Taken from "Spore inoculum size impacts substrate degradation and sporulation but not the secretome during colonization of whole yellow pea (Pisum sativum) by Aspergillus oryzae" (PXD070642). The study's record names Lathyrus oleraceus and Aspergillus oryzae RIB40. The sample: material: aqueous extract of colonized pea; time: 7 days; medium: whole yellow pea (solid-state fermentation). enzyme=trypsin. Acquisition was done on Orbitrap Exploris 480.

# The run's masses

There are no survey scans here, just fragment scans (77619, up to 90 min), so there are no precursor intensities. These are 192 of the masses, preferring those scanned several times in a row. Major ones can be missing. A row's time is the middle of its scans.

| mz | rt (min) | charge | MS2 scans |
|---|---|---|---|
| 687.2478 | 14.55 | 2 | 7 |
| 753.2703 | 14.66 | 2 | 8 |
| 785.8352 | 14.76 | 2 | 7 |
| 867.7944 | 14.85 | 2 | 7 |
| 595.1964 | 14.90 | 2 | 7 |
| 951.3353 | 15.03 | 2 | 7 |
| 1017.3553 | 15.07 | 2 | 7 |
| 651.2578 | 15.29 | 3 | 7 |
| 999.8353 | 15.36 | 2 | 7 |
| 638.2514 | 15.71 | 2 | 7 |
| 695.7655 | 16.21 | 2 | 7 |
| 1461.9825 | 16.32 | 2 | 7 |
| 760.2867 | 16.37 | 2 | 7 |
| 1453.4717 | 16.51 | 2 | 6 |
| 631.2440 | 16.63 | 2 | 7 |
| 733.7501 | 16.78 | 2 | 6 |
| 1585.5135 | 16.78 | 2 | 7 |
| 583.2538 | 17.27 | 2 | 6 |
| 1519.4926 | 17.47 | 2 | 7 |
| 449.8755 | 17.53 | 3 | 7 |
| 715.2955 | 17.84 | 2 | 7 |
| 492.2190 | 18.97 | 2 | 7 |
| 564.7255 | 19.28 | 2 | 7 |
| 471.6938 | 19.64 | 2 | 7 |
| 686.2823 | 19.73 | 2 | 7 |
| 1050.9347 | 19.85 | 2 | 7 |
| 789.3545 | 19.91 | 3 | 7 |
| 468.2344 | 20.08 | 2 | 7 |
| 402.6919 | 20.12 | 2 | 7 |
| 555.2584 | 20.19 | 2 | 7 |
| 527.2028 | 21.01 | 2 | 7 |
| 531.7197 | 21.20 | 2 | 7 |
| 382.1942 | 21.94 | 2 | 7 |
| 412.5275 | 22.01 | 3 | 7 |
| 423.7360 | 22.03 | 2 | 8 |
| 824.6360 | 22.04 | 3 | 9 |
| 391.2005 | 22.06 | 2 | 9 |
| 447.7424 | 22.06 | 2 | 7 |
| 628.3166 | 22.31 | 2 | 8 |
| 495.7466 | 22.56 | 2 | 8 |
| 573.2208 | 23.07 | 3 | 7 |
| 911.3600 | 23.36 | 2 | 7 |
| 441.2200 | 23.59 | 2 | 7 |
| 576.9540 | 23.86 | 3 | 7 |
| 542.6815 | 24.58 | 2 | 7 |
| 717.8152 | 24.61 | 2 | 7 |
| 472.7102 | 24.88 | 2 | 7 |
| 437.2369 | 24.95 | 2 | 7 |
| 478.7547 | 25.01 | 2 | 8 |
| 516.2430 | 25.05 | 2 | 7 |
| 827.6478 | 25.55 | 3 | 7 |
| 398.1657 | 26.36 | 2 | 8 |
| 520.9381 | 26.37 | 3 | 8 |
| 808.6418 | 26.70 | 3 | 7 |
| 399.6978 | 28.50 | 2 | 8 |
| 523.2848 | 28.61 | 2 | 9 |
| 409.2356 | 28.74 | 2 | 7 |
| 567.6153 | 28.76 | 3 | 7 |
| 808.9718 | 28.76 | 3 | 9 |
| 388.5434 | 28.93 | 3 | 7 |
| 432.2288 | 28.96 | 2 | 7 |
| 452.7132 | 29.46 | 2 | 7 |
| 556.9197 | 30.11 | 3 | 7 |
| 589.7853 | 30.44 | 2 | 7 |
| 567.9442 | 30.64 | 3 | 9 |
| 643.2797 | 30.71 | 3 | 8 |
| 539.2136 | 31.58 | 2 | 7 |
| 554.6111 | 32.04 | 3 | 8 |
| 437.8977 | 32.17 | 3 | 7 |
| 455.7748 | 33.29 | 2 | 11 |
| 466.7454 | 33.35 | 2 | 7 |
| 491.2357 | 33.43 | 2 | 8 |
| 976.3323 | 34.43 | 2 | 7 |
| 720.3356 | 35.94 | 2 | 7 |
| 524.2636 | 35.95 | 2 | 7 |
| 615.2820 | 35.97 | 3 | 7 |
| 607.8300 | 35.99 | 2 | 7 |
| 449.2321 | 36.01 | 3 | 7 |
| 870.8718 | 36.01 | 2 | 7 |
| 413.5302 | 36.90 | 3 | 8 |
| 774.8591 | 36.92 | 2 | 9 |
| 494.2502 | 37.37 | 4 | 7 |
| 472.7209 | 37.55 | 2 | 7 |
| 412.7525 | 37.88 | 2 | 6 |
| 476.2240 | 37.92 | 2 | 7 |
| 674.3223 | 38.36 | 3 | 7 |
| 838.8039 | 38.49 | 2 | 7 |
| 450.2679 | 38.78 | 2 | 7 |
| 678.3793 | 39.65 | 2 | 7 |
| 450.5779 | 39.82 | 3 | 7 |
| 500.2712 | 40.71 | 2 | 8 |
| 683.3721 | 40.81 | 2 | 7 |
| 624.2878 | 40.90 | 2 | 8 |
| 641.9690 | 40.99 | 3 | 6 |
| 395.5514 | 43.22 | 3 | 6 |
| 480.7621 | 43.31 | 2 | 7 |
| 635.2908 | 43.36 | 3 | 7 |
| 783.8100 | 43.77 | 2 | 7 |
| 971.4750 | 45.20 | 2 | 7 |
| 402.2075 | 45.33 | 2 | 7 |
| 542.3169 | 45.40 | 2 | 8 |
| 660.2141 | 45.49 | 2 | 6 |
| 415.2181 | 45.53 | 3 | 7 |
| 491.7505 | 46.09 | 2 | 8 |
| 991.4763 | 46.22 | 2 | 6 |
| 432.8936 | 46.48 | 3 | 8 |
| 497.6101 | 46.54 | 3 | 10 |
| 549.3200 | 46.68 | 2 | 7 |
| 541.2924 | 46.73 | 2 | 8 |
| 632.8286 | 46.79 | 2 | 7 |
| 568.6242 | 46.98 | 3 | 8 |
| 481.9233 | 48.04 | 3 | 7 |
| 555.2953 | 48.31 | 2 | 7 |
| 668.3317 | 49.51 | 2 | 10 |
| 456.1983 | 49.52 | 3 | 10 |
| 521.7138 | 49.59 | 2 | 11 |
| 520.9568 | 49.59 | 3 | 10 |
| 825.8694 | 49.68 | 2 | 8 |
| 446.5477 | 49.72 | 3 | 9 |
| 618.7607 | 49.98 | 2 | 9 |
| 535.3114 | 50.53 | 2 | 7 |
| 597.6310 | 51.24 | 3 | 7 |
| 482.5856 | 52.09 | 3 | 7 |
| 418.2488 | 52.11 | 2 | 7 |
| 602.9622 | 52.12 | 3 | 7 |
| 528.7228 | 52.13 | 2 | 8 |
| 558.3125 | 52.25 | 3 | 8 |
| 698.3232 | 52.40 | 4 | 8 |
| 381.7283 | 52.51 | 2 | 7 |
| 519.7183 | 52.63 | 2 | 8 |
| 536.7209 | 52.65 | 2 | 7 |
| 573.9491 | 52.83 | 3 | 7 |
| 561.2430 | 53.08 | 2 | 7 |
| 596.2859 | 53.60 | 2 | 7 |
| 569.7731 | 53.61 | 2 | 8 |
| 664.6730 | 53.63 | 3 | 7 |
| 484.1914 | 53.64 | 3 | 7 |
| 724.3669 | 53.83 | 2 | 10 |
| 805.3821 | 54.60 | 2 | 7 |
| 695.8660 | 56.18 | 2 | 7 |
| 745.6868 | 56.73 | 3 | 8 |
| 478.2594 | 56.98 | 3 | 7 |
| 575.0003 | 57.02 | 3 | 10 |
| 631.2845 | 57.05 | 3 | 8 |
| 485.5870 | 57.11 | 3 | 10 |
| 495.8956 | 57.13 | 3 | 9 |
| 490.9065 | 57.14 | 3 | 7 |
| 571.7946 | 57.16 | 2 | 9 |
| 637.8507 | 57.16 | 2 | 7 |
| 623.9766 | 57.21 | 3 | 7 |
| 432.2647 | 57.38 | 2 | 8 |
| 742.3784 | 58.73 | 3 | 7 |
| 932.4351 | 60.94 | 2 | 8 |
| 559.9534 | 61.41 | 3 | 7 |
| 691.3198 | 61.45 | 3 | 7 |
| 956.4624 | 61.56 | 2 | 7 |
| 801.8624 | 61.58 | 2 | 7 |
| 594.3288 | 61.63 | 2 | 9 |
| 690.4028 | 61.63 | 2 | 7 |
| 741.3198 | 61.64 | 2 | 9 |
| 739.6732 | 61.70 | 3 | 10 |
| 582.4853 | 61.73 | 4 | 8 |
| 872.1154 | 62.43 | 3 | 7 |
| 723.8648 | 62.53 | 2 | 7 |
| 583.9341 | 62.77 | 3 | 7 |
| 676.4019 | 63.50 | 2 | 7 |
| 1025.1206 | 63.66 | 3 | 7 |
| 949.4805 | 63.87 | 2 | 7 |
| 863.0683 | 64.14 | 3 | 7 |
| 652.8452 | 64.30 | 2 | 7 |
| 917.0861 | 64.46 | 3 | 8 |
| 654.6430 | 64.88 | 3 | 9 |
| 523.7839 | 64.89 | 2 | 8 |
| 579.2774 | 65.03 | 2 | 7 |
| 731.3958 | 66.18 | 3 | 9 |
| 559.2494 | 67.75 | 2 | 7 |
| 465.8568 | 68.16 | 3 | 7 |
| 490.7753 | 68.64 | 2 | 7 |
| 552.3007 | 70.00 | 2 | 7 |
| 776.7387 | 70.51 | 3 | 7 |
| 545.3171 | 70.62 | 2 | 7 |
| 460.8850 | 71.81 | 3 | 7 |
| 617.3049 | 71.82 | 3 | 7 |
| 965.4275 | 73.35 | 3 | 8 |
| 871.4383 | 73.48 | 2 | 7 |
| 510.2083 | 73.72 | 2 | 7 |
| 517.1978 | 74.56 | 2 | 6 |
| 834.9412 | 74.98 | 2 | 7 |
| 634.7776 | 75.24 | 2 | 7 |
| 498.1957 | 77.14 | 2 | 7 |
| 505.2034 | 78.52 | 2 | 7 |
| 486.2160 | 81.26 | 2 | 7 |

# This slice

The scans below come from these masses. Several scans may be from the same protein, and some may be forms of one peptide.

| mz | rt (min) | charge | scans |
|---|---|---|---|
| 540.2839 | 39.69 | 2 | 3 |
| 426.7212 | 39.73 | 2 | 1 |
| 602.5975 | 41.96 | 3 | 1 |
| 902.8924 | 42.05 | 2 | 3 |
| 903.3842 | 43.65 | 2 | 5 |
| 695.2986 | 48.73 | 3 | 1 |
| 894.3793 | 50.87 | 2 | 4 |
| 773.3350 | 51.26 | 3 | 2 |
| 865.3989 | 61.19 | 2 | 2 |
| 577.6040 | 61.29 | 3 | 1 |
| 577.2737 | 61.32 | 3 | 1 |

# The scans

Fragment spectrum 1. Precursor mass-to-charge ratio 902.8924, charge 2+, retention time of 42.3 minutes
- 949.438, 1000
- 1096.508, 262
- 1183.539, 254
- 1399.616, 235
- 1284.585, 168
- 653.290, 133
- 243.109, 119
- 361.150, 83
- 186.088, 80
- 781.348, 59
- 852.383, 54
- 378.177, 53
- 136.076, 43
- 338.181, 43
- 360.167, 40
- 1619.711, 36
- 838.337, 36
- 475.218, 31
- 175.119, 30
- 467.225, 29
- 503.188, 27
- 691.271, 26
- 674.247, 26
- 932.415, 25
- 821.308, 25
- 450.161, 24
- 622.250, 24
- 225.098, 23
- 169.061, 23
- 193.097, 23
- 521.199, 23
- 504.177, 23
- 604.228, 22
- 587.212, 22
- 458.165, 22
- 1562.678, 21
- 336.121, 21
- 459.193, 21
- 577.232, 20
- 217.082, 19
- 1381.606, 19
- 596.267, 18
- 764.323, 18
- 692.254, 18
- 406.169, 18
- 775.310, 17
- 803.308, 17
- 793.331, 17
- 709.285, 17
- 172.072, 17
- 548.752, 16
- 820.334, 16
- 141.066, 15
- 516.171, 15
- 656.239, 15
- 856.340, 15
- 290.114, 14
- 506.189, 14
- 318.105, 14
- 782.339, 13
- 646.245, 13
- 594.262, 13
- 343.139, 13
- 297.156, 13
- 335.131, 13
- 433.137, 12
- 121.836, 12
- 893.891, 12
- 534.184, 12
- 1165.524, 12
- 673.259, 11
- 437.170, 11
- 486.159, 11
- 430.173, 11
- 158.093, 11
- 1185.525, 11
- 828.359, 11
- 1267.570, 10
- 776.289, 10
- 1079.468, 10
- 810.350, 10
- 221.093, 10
Annotated peaks: 175.119: y1 +R, 338.181: y2 +Y, 467.225: y3 +E, 596.267: y4 +E, 653.290: y5 +G, 781.348: y6 +Q, 852.383: y7 +A, 949.438: y8 +P, 475.218: y8++, 1096.508: y9 +F, 548.752: y9++, 1183.539: y10 +S, 1284.585: y11 +T, 1399.616: y12 +D, 1562.678: y13 +Y, 1619.711: y14 +G, 810.350: y14++, 186.088: b2 +AN, 243.109: b3 +G, 406.169: b4 +Y, 521.199: b5 +D, 622.250: b6 +T, 709.285: b7 +S, 856.340: b8 +F, 764.323: y6-NH3, 932.415: y8-NH3, 1079.468: y9-NH3, 1165.524: y10-H2O, 1267.570: y11-NH3, 1381.606: y12-H2O, 169.061: b2-NH3, 225.098: b3-H2O, 503.188: b5-H2O, 504.177: b5-NH3, 604.228: b6-H2O, 691.271: b7-H2O, 692.254: b7-NH3, 838.337: b8-H2O, 158.093: a2, 378.177: a4, 893.891: p-H2O++, 172.072: int NG, 193.097: int GY-CO, 217.082: int DT, 221.093: int GY, 297.156: int PAQ, 336.121: int GYD, 437.170: int GYDT, 450.161: int NGYD, 136.076: immonium Y
First choice: ANGYDTSFPAQGEEYR
How sure: 99%
From: Probable arabinan endo-1,5-alpha-L-arabinosidase C (abnC, Q2U1X8)

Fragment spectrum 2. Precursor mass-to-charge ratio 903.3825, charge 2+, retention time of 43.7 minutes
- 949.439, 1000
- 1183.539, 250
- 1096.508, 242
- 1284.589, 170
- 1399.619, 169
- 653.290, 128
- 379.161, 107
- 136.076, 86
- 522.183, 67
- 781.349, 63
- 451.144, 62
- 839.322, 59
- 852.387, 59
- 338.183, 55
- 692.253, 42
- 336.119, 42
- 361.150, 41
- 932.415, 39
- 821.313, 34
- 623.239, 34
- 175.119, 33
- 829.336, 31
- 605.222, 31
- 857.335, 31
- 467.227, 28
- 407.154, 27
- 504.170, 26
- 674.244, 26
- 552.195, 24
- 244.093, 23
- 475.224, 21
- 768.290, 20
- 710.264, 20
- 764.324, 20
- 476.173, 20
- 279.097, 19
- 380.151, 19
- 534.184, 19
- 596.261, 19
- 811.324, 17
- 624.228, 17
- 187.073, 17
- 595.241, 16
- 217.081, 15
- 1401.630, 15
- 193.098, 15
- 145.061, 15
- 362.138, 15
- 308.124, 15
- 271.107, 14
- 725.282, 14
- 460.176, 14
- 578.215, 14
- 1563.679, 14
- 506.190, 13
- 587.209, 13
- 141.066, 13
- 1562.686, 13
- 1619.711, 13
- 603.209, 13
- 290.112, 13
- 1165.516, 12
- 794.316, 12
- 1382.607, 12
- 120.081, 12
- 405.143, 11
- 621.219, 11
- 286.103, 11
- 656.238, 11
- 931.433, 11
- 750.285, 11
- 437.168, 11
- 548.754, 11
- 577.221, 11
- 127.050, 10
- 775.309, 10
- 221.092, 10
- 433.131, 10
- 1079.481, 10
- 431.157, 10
Against scan 1, this peptide measures about 0.98 Da heavier. The peaks in common include that scan's y8++, y9, y9++, y10, y11, y12, y13 and y14. Moved by the same mass: scan 1's b2 to 187.073, b3 to 244.093, b4 to 407.154, b5 to 522.183, b6 to 623.239.
Annotated peaks: 175.119: y1 +R, 338.183: y2 +Y, 467.227: y3 +E, 653.290: y5 +GE, 781.349: y6 +Q, 852.387: y7 +A, 949.439: y8 +P, 475.224: y8++, 1096.508: y9 +F, 548.754: y9++, 1183.539: y10 +S, 1284.589: y11 +T, 1399.619: y12 +D, 1562.686: y13 +Y, 1619.711: y14 +G, 187.073: b2 +AN[+0.9840], 244.093: b3 +G, 407.154: b4 +Y, 522.183: b5 +D, 623.239: b6 +T, 710.264: b7 +S, 857.335: b8 +F, 764.324: y6-NH3, 931.433: y8-H2O, 932.415: y8-NH3, 1079.481: y9-NH3, 504.170: b5-H2O, 605.222: b6-H2O, 692.253: b7-H2O, 839.322: b8-H2O, 379.161: a4, 595.241: a6, 829.336: a8, 193.098: int GY-CO, 217.081: int DT, 221.092: int GY, 279.097: int YD, 336.119: int N[+0.9840]GY, 437.168: int GYDT, 451.144: int N[+0.9840]GYD, 120.081: immonium F, 136.076: immonium Y, 1563.679: y13 isotope
First choice: AN[+0.9840]GYDTSFPAQGEEYR
How sure: 98%
From: Probable arabinan endo-1,5-alpha-L-arabinosidase C (abnC, Q2U1X8)

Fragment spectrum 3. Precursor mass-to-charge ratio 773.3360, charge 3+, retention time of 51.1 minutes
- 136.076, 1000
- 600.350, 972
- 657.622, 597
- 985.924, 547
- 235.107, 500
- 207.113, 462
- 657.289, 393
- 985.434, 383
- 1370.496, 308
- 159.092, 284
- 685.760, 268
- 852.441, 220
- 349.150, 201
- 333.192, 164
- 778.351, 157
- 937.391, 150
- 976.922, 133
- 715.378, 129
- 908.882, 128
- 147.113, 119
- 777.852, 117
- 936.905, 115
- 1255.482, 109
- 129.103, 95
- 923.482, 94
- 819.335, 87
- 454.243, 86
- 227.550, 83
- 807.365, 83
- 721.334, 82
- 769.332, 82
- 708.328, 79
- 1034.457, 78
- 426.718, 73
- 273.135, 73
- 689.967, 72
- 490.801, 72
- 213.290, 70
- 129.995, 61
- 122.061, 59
Annotated peaks: 147.113: y1 +K, 333.192: y2 +W, 600.350: y5 +PGL, 715.378: y6 +D, 852.441: y7 +H, 426.718: y7++, 923.482: y8 +A, 777.852: y13++, 936.905: y16++ +GTC[+57.0215], 985.434: y17++ +P, 657.289: y17+++, 235.107: b2 +YA, 349.150: b3 +N, 129.103: y1-H2O, 769.332: y13-NH3++, 976.922: y17-NH3++, 207.113: a2, 454.243: int PGLW, 136.076: immonium Y, 159.092: immonium W, 657.622: y17+++ isotope, 778.351: y13++ isotope
First choice: YANPGTC[+57.0215]NGNC[+57.0215]WAHDPGLWK
How sure: 99%
From: Probable arabinan endo-1,5-alpha-L-arabinosidase C (abnC, Q2U1X8)

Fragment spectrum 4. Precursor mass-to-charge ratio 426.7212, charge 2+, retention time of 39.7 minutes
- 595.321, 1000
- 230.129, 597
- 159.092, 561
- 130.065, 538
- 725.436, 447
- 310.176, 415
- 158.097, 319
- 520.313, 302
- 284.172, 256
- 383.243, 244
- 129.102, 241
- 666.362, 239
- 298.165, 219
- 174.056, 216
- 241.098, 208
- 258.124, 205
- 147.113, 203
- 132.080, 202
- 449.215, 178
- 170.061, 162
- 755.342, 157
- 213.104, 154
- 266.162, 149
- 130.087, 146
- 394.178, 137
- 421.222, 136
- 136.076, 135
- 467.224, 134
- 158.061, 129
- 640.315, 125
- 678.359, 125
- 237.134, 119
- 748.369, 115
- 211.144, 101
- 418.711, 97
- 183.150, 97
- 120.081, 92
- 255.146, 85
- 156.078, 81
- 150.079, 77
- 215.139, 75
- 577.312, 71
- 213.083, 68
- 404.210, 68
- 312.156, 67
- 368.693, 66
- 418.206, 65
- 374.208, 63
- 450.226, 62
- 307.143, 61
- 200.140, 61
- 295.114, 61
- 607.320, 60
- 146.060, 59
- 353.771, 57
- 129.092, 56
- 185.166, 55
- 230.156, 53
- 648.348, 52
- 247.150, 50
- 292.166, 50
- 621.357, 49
Annotated peaks: 147.113: y1 +K, 284.172: y2 +H, 383.243: y3 +V, 595.321: y5 +PD, 298.165: y5++, 666.362: y6 +A, 258.124: b2 +WA, 129.102: y1-H2O, 130.087: y1-NH3, 266.162: y2-H2O, 577.312: y5-H2O, 648.348: y6-H2O, 230.129: a2, 418.206: p-NH3++, 312.156: int PDV, 449.215: int PDVH, 159.092: immonium W
First choice: WAPDVHK
How sure: 98%
From: Probable arabinan endo-1,5-alpha-L-arabinosidase C (abnC, Q2U1X8)

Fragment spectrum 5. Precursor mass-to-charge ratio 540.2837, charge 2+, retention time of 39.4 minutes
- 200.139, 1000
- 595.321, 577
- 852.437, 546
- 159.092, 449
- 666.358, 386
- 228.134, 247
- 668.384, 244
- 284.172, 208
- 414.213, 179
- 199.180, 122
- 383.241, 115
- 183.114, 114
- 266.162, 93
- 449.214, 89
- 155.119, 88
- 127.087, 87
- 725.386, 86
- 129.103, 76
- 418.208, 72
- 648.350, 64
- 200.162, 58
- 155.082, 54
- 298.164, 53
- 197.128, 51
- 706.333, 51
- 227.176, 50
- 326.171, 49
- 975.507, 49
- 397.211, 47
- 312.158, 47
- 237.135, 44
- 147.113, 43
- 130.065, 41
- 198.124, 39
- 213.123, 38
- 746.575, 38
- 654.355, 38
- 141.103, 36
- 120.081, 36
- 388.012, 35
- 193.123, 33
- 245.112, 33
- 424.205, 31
Against scan 4, the neutral mass is about 227.12 Da heavier. Shared peaks include scan 4's y1, y2, y3, y5, y5++ and y6.
Annotated peaks: 147.113: y1 +K, 284.172: y2 +H, 383.241: y3 +V, 595.321: y5 +PD, 298.164: y5++, 666.358: y6 +A, 852.437: y7 +W, 228.134: b2 +NL, 414.213: b3 +W, 129.103: y1-H2O, 266.162: y2-H2O, 648.350: y6-H2O, 418.208: y7-NH3++, 200.139: a2, 237.135: int VH, 312.158: int PDV, 449.214: int PDVH, 159.092: immonium W
First choice: NLWAPDVHK
How sure: 99%
From: Probable arabinan endo-1,5-alpha-L-arabinosidase C (abnC, Q2U1X8)

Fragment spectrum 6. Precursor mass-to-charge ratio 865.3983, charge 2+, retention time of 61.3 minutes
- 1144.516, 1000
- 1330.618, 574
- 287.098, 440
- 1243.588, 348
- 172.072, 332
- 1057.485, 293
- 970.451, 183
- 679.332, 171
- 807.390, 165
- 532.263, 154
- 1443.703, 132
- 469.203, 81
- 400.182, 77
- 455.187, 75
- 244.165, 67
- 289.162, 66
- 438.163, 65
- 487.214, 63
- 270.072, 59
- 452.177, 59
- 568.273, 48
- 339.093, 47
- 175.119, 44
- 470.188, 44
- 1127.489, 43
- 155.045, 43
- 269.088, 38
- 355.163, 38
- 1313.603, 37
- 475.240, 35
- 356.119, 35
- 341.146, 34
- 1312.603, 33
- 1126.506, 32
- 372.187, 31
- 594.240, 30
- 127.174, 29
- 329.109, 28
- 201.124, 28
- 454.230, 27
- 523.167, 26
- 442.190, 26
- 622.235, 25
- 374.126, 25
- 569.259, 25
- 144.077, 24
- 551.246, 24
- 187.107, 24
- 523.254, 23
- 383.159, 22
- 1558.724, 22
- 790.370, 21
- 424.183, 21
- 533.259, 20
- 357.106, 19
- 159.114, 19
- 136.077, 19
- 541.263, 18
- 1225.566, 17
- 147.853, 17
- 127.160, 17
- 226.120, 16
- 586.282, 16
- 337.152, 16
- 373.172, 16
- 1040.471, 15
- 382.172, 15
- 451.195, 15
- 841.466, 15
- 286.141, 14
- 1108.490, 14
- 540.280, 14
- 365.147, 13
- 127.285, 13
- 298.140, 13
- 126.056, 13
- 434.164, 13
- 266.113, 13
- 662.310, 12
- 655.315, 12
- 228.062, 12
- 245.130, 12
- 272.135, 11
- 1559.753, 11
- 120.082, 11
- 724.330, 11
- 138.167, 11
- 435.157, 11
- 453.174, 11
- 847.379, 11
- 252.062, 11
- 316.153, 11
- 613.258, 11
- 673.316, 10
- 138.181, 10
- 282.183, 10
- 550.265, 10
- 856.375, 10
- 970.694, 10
Annotated peaks: 175.119: y1 +R, 289.162: y2 +N, 475.240: y3 +W, 532.263: y4 +G, 679.332: y5 +F, 807.390: y6 +Q, 970.451: y7 +Y, 1057.485: y8 +S, 1144.516: y9 +S, 1243.588: y10 +V, 1330.618: y11 +S, 1443.703: y12 +L, 1558.724: y13 +D, 172.072: b2 +NG, 287.098: b3 +D, 400.182: b4 +L, 487.214: b5 +S, 586.282: b6 +V, 673.316: b7 +S, 272.135: y2-NH3, 662.310: y5-NH3, 790.370: y6-NH3, 1126.506: y9-H2O, 1127.489: y9-NH3, 1225.566: y10-H2O, 1312.603: y11-H2O, 1313.603: y11-NH3, 155.045: b2-NH3, 269.088: b3-H2O, 270.072: b3-NH3, 382.172: b4-H2O, 383.159: b4-NH3, 469.203: b5-H2O, 470.188: b5-NH3, 568.273: b6-H2O, 569.259: b6-NH3, 144.077: a2, 372.187: a4, 159.114: int SV-CO, 187.107: int SV, 201.124: int LS, 286.141: int GDL, 298.140: int DLS-H2O, 316.153: int DLS, 373.172: int GDLS, 120.082: immonium F, 136.077: immonium Y
First choice: NGDLSVSSYQFGWNR
How sure: 99%
From: Probable arabinan endo-1,5-alpha-L-arabinosidase C (abnC, Q2U1X8)

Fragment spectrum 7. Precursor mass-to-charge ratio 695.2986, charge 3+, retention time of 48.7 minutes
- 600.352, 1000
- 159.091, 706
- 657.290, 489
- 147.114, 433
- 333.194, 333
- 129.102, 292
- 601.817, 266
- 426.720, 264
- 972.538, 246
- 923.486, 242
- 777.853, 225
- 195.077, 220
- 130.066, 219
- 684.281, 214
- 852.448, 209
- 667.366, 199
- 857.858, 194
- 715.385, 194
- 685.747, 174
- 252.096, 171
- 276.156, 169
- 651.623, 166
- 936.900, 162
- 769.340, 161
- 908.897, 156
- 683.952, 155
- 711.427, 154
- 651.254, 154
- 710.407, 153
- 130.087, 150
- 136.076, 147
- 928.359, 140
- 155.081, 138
Compared with scan 3, this peptide measures about 234.11 Da lighter. The peaks in common include that scan's y5, y6, y7, y7++, y8, y13++, y16++ and y17+++.
Annotated peaks: 147.114: y1 +K, 333.194: y2 +W, 600.352: y5 +PGL, 715.385: y6 +D, 852.448: y7 +H, 426.720: y7++, 923.486: y8 +A, 777.853: y13++, 857.858: y14++ +C[+57.0215], 936.900: y16++ +GT, 657.290: y17+++ +P, 129.102: y1-H2O, 130.087: y1-NH3, 769.340: y13-NH3++, 195.077: b2-NH3, 252.096: b3-NH3, 155.081: int PG, 159.091: immonium W
First choice: NPGTC[+57.0215]NGNC[+57.0215]WAHDPGLWK
How sure: 99%
From: Probable arabinan endo-1,5-alpha-L-arabinosidase C (abnC, Q2U1X8)

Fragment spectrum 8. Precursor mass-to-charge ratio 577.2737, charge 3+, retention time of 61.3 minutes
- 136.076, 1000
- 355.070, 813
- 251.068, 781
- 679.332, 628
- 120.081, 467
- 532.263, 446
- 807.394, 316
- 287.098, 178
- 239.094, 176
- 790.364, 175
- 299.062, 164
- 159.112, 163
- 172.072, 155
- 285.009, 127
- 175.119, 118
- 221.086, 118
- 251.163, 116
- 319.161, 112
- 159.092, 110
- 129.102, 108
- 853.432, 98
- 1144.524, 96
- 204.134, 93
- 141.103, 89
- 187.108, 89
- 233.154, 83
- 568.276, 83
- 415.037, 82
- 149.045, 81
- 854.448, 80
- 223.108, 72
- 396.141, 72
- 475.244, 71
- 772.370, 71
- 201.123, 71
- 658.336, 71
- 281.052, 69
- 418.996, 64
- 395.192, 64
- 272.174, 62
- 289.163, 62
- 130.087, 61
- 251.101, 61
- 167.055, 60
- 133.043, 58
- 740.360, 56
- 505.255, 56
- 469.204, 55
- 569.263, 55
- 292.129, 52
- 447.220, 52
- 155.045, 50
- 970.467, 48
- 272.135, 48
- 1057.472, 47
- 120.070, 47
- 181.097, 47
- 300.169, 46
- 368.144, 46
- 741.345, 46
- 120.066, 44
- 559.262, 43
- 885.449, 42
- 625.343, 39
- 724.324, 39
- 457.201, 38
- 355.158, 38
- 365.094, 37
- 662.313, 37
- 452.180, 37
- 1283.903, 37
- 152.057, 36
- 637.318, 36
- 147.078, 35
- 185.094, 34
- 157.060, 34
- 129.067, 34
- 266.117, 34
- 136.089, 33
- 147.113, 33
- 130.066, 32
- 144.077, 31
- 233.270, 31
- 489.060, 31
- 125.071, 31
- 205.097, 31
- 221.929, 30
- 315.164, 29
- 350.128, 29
Same neutral mass as scan 6, at another charge and at about the same time. The peaks in common include scan 6's y2, y3, y4, y5, y6, y7, y8 and y9.
Annotated peaks: 175.119: y1 +R, 289.163: y2 +N, 475.244: y3 +W, 532.263: y4 +G, 679.332: y5 +F, 807.394: y6 +Q, 970.467: y7 +Y, 1057.472: y8 +S, 1144.524: y9 +S, 172.072: b2 +NG, 287.098: b3 +D, 272.135: y2-NH3, 662.313: y5-NH3, 790.364: y6-NH3, 155.045: b2-NH3, 469.204: b5-H2O, 568.276: b6-H2O, 569.263: b6-NH3, 144.077: a2, 159.112: int SV-CO, 187.108: int SV, 201.123: int LS, 205.097: int FG, 223.108: int SY-CO, 251.101: int SY, 292.129: int YQ, 120.081: immonium F, 136.076: immonium Y, 159.092: immonium W
First choice: NGDLSVSSYQFGWNR
How sure: 90%
From: Probable arabinan endo-1,5-alpha-L-arabinosidase C (abnC, Q2U1X8)

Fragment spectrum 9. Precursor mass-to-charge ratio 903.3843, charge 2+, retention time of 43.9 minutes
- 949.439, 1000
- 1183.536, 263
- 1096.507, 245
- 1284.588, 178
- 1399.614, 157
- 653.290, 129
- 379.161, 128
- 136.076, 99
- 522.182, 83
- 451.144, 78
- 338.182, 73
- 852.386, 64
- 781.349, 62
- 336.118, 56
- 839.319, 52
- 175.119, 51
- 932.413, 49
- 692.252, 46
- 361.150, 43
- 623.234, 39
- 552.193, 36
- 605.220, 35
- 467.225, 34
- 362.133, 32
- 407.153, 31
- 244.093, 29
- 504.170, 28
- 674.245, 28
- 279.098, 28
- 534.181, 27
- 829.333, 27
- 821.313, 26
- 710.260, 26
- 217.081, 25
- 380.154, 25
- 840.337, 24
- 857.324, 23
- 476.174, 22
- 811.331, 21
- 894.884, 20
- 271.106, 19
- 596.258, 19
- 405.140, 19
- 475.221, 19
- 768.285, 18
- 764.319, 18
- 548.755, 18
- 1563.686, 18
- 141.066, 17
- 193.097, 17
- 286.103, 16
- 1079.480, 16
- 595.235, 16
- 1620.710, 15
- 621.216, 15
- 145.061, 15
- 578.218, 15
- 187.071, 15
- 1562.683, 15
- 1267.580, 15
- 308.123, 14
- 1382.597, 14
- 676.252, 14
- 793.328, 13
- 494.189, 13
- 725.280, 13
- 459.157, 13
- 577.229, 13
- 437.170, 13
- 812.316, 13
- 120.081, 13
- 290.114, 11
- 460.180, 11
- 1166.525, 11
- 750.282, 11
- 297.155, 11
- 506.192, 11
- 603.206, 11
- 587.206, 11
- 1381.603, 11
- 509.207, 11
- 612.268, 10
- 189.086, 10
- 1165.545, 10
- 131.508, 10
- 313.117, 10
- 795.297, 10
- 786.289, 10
Same precursor as scan 2 and at about the same time. Recurring here: that scan's y8, y8++, y9, y9++, y10, y11, y12 and y13.
Annotated peaks: 175.119: y1 +R, 338.182: y2 +Y, 467.225: y3 +E, 653.290: y5 +GE, 781.349: y6 +Q, 852.386: y7 +A, 949.439: y8 +P, 475.221: y8++, 1096.507: y9 +F, 548.755: y9++, 1183.536: y10 +S, 1284.588: y11 +T, 1399.614: y12 +D, 1562.683: y13 +Y, 187.071: b2 +AN[+0.9840], 244.093: b3 +G, 407.153: b4 +Y, 522.182: b5 +D, 623.234: b6 +T, 710.260: b7 +S, 857.324: b8 +F, 764.319: y6-NH3, 932.413: y8-NH3, 1079.480: y9-NH3, 1166.525: y10-NH3, 1381.603: y12-H2O, 1382.597: y12-NH3, 504.170: b5-H2O, 605.220: b6-H2O, 692.252: b7-H2O, 839.319: b8-H2O, 379.161: a4, 494.189: a5, 595.235: a6, 829.333: a8, 189.086: int TS, 217.081: int DT, 279.098: int YD, 297.155: int PAQ, 336.118: int N[+0.9840]GY, 437.170: int GYDT, 451.144: int N[+0.9840]GYD, 120.081: immonium F, 136.076: immonium Y, 1563.686: y13 isotope
First choice: AN[+0.9840]GYDTSFPAQGEEYR
How sure: 98%
From: Probable arabinan endo-1,5-alpha-L-arabinosidase C (abnC, Q2U1X8)

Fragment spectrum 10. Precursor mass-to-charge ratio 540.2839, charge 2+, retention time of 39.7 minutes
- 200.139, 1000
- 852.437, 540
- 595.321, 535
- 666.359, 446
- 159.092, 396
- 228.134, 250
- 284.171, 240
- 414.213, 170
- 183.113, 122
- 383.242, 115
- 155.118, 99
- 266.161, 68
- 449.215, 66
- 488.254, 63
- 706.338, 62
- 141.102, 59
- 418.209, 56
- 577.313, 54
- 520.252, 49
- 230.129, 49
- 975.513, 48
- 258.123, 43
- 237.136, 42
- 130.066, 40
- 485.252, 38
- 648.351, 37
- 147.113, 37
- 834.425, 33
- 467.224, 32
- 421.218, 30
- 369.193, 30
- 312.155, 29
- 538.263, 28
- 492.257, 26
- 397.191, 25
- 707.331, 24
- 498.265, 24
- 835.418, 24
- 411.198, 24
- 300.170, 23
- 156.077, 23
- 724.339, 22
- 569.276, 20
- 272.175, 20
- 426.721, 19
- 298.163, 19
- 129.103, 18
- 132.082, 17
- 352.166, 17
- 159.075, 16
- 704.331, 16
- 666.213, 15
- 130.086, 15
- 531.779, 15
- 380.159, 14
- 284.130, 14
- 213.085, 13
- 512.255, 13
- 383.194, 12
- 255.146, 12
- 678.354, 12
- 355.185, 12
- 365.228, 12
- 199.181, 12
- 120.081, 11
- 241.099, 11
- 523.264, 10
The same precursor as scan 5 and at about the same time. Recurring here: that scan's b3, y1, y2, y3, y5, y5++, y6 and y7.
Annotated peaks: 147.113: y1 +K, 284.171: y2 +H, 383.242: y3 +V, 498.265: y4 +D, 595.321: y5 +P, 298.163: y5++, 666.359: y6 +A, 852.437: y7 +W, 426.721: y7++, 228.134: b2 +NL, 414.213: b3 +W, 485.252: b4 +A, 467.224: b8++, 129.103: y1-H2O, 130.086: y1-NH3, 266.161: y2-H2O, 365.228: y3-H2O, 577.313: y5-H2O, 648.351: y6-H2O, 834.425: y7-H2O, 835.418: y7-NH3, 418.209: y7-NH3++, 397.191: b3-NH3, 200.139: a2, 531.779: p-NH3++, 213.085: int PD, 230.129: int WA-CO, 237.136: int VH, 258.123: int WA, 272.175: int LW-CO, 300.170: int LW, 312.155: int PDV, 383.194: int APDV, 449.215: int PDVH, 159.092: immonium W
First choice: NLWAPDVHK
How sure: 99%
From: Probable arabinan endo-1,5-alpha-L-arabinosidase C (abnC, Q2U1X8)

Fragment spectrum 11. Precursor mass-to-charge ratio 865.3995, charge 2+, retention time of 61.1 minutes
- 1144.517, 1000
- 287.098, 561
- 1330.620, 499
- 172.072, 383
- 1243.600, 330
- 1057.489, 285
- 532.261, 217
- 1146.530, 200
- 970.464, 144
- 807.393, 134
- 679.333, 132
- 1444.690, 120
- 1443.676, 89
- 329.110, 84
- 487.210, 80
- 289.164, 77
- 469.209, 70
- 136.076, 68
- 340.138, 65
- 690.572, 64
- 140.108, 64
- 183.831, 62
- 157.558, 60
The same precursor as scan 6 and at about the same time. Shared peaks include that scan's y4, y5, y6, y7, y8, y9, y10 and y11.
Annotated peaks: 289.164: y2 +NR, 532.261: y4 +GW, 679.333: y5 +F, 807.393: y6 +Q, 970.464: y7 +Y, 1057.489: y8 +S, 1144.517: y9 +S, 1243.600: y10 +V, 1330.620: y11 +S, 172.072: b2 +NG, 287.098: b3 +D, 487.210: b5 +LS, 469.209: b5-H2O, 136.076: immonium Y
First choice: NGDLSVSSYQFGWNR
How sure: 99%
From: Probable arabinan endo-1,5-alpha-L-arabinosidase C (abnC, Q2U1X8)

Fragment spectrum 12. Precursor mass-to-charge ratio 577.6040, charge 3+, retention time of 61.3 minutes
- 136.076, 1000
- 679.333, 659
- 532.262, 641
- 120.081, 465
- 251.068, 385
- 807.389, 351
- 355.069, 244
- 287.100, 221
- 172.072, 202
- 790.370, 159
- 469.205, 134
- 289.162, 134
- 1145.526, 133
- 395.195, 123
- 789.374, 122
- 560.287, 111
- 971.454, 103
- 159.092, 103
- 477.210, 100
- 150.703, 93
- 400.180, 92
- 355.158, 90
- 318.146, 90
Annotated peaks: 289.162: y2 +NR, 532.262: y4 +GW, 679.333: y5 +F, 807.389: y6 +Q, 172.072: b2 +NG, 287.100: b3 +D, 400.180: b4 +L, 790.370: y6-NH3, 477.210: y7-NH3++, 469.205: b5-H2O, 120.081: immonium F, 136.076: immonium Y, 159.092: immonium W
First choice: NGDLSVSSYQFGWNR at M+1
How sure: 99%
From: Probable arabinan endo-1,5-alpha-L-arabinosidase C (abnC, Q2U1X8)

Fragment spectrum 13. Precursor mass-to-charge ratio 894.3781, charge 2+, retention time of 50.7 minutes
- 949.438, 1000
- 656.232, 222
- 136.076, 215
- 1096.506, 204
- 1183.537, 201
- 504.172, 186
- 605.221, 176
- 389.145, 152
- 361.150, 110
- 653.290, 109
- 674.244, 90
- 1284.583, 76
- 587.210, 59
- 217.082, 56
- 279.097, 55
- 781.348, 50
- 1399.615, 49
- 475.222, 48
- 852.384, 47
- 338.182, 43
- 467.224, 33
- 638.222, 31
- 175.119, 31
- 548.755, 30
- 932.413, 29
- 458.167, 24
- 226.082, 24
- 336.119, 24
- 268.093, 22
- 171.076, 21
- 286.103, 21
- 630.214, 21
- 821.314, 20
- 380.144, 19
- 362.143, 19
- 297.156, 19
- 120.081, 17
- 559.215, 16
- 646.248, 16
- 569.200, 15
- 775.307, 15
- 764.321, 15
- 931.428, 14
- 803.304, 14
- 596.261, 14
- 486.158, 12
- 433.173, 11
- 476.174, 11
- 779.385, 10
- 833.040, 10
Compared with scan 1, the neutral mass is about 17.03 Da lighter. Shared peaks include scan 1's y7, y8, y8++, y9, y9++, y10, y11 and y12. Moved by the same mass: scan 1's b3 to 226.082, b4 to 389.145, b5 to 504.172, b6 to 605.221.
Annotated peaks: 175.119: y1 +R, 338.182: y2 +Y, 467.224: y3 +E, 653.290: y5 +GE, 781.348: y6 +Q, 852.384: y7 +A, 949.438: y8 +P, 475.222: y8++, 1096.506: y9 +F, 548.755: y9++, 1183.537: y10 +S, 1284.583: y11 +T, 1399.615: y12 +D, 226.082: b3 +AN[-17.0265]G, 389.145: b4 +Y, 504.172: b5 +D, 605.221: b6 +T, 764.321: y6-NH3, 931.428: y8-H2O, 932.413: y8-NH3, 486.158: b5-H2O, 587.210: b6-H2O, 674.244: b7-H2O, 821.314: b8-H2O, 361.150: a4, 476.174: a5, 217.082: int DT, 279.097: int YD, 297.156: int PAQ, 336.119: int GYD, 380.144: int YDT, 120.081: immonium F, 136.076: immonium Y
First choice: AN[-17.0265]GYDTSFPAQGEEYR
How sure: 70%
From: Probable arabinan endo-1,5-alpha-L-arabinosidase C (abnC, Q2U1X8), if the peptide is right

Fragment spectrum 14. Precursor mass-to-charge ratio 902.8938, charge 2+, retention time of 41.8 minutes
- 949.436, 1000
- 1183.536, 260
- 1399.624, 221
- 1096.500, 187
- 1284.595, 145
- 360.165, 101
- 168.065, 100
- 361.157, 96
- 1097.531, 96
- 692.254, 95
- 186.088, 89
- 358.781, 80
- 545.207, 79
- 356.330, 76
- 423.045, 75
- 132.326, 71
The same precursor as scan 1 and at about the same time. Recurring here: that scan's b2, y8, y9, y10, y11 and y12.
Annotated peaks: 949.436: y8, 1096.500: y9 +F, 1183.536: y10 +S, 1284.595: y11 +T, 1399.624: y12 +D, 186.088: b2 +AN, 692.254: b7-NH3
First choice: ANGYDTSFPAQGEEYR
How sure: 90%
From: Probable arabinan endo-1,5-alpha-L-arabinosidase C (abnC, Q2U1X8)

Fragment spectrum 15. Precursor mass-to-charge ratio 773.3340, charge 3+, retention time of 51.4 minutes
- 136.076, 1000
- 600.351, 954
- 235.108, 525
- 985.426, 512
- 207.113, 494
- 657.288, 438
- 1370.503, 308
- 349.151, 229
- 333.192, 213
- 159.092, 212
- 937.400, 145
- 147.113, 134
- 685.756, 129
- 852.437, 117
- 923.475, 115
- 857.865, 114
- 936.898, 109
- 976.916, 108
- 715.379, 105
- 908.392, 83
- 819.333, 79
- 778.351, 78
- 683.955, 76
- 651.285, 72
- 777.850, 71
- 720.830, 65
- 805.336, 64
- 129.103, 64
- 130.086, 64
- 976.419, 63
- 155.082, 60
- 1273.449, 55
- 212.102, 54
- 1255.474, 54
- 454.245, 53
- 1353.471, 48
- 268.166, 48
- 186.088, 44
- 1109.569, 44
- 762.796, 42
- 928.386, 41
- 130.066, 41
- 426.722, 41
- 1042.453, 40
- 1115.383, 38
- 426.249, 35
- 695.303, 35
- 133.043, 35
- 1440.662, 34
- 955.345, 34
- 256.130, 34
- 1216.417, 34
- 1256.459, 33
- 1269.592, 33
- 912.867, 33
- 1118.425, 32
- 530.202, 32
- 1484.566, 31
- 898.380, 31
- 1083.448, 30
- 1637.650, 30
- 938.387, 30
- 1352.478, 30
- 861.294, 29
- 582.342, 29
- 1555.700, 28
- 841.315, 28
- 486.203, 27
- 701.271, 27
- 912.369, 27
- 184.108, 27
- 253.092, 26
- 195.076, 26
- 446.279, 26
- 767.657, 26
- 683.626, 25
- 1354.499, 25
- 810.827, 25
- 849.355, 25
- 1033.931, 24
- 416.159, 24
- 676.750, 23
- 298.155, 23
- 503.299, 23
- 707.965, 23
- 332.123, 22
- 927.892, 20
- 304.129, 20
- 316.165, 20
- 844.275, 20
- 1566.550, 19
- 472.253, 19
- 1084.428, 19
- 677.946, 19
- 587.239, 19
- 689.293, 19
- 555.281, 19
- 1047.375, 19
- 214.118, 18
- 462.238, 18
Same precursor as scan 3 and at about the same time. Shared peaks include scan 3's y6, y7, y7++, y8, y13++, y16++, y17++ and y17+++.
Annotated peaks: 147.113: y1 +K, 333.192: y2 +W, 446.279: y3 +L, 503.299: y4 +G, 600.351: y5 +P, 715.379: y6 +D, 852.437: y7 +H, 426.722: y7++, 923.475: y8 +A, 462.238: y8++, 555.281: y9++ +W, 1269.592: y10 +C[+57.0215], 1440.662: y12 +GN, 720.830: y12++, 777.850: y13++ +N, 857.865: y14++ +C[+57.0215], 908.392: y15++ +T, 936.898: y16++ +G, 985.426: y17++ +P, 657.288: y17+++, 1042.453: y18++ +N, 695.303: y18+++, 235.108: b2 +YA, 349.151: b3 +N, 129.103: y1-H2O, 130.086: y1-NH3, 316.165: y2-NH3, 849.355: y14-NH3++, 927.892: y16-H2O++, 928.386: y16-NH3++, 976.419: y17-H2O++, 976.916: y17-NH3++, 1033.931: y18-NH3++, 332.123: b3-NH3, 486.203: b5-NH3, 207.113: a2, 767.657: p-NH3+++, 155.082: int PG, 184.108: int NP-CO, 186.088: int AN, 212.102: int NP, 253.092: int HD, 256.130: int PGT, 268.166: int PGL, 416.159: int PGTC[+57.0215], 454.245: int PGLW, 530.202: int PGTC[+57.0215]N, 133.043: immonium C(cam), 136.076: immonium Y, 159.092: immonium W, 778.351: y13++ isotope, 937.400: y16++ isotope
First choice: YANPGTC[+57.0215]NGNC[+57.0215]WAHDPGLWK
How sure: 99%
From: Probable arabinan endo-1,5-alpha-L-arabinosidase C (abnC, Q2U1X8)

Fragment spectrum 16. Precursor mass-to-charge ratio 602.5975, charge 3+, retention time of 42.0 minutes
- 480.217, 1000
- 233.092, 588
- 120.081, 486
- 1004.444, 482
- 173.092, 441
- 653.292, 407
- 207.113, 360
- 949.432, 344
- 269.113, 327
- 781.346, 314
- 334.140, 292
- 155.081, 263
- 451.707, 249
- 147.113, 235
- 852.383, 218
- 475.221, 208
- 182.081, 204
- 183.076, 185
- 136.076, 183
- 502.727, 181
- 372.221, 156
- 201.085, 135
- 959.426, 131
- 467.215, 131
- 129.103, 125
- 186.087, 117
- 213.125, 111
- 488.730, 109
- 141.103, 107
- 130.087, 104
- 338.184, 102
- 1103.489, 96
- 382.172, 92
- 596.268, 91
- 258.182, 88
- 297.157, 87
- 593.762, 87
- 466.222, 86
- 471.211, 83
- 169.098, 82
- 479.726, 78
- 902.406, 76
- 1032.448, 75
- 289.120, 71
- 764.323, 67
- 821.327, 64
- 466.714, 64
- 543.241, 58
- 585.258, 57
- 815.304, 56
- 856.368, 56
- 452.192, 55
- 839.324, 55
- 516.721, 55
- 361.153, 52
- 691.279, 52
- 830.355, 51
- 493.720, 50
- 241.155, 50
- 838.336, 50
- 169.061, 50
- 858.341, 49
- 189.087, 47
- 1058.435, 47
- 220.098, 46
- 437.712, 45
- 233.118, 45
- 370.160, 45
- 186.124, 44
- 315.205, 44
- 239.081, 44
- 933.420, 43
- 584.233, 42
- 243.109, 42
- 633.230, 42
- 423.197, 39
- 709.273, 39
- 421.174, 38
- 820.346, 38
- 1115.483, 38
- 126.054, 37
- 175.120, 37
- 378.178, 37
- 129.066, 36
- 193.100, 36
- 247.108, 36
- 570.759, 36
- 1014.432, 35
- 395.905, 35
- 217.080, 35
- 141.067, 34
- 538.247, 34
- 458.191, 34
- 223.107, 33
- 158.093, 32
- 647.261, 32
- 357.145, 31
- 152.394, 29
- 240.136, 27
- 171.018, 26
Annotated peaks: 175.120: y1 +R, 338.184: y2 +Y, 596.268: y4 +EE, 653.292: y5 +G, 781.346: y6 +Q, 852.383: y7 +A, 949.432: y8 +P, 475.221: y8++, 186.087: b2 +AN, 243.109: b3 +G, 709.273: b7, 764.323: y6-NH3, 382.172: y6-H2O++, 466.222: y8-H2O++, 466.714: y8-NH3++, 169.061: b2-NH3, 838.336: b8-H2O, 839.324: b8-NH3, 158.093: a2, 297.157: int PAQ, 120.081: immonium F, 136.076: immonium Y, 467.215: y8-NH3++ isotope
First choice: ANGYDTSFPAQGEEYR at M+1
How sure: 99%
From: Probable arabinan endo-1,5-alpha-L-arabinosidase C (abnC, Q2U1X8)

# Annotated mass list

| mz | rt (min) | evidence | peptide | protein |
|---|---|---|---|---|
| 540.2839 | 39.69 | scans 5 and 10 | NLWAPDVHK | abnC |
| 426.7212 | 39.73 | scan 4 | WAPDVHK | abnC |
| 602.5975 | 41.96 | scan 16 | ANGYDTSFPAQGEEYR at M+1 | abnC |
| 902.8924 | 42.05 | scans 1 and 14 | ANGYDTSFPAQGEEYR | abnC |
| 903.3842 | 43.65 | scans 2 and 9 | AN[+0.9840]GYDTSFPAQGEEYR | abnC |
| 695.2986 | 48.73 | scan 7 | NPGTC[+57.0215]NGNC[+57.0215]WAHDPGLWK | abnC |
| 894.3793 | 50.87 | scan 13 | AN[-17.0265]GYDTSFPAQGEEYR (uncertain) | abnC, if the peptide is right |
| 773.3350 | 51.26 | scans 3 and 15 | YANPGTC[+57.0215]NGNC[+57.0215]WAHDPGLWK | abnC |
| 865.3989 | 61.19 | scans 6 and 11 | NGDLSVSSYQFGWNR | abnC |
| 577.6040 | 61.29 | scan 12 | NGDLSVSSYQFGWNR at M+1 | abnC |
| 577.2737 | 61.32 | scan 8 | NGDLSVSSYQFGWNR | abnC |

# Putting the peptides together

- Scans 1, 2, 3, 4, 5, 6, 7, 8, 9, 10, 11, 12, 14, 15 and 16: 6 peptides of Probable arabinan endo-1,5-alpha-L-arabinosidase C (abnC, Q2U1X8). These scans cover residues 18-37, 84-92, 218-233 and 293-307 of its 317 residues. Scan 13 may belong here too.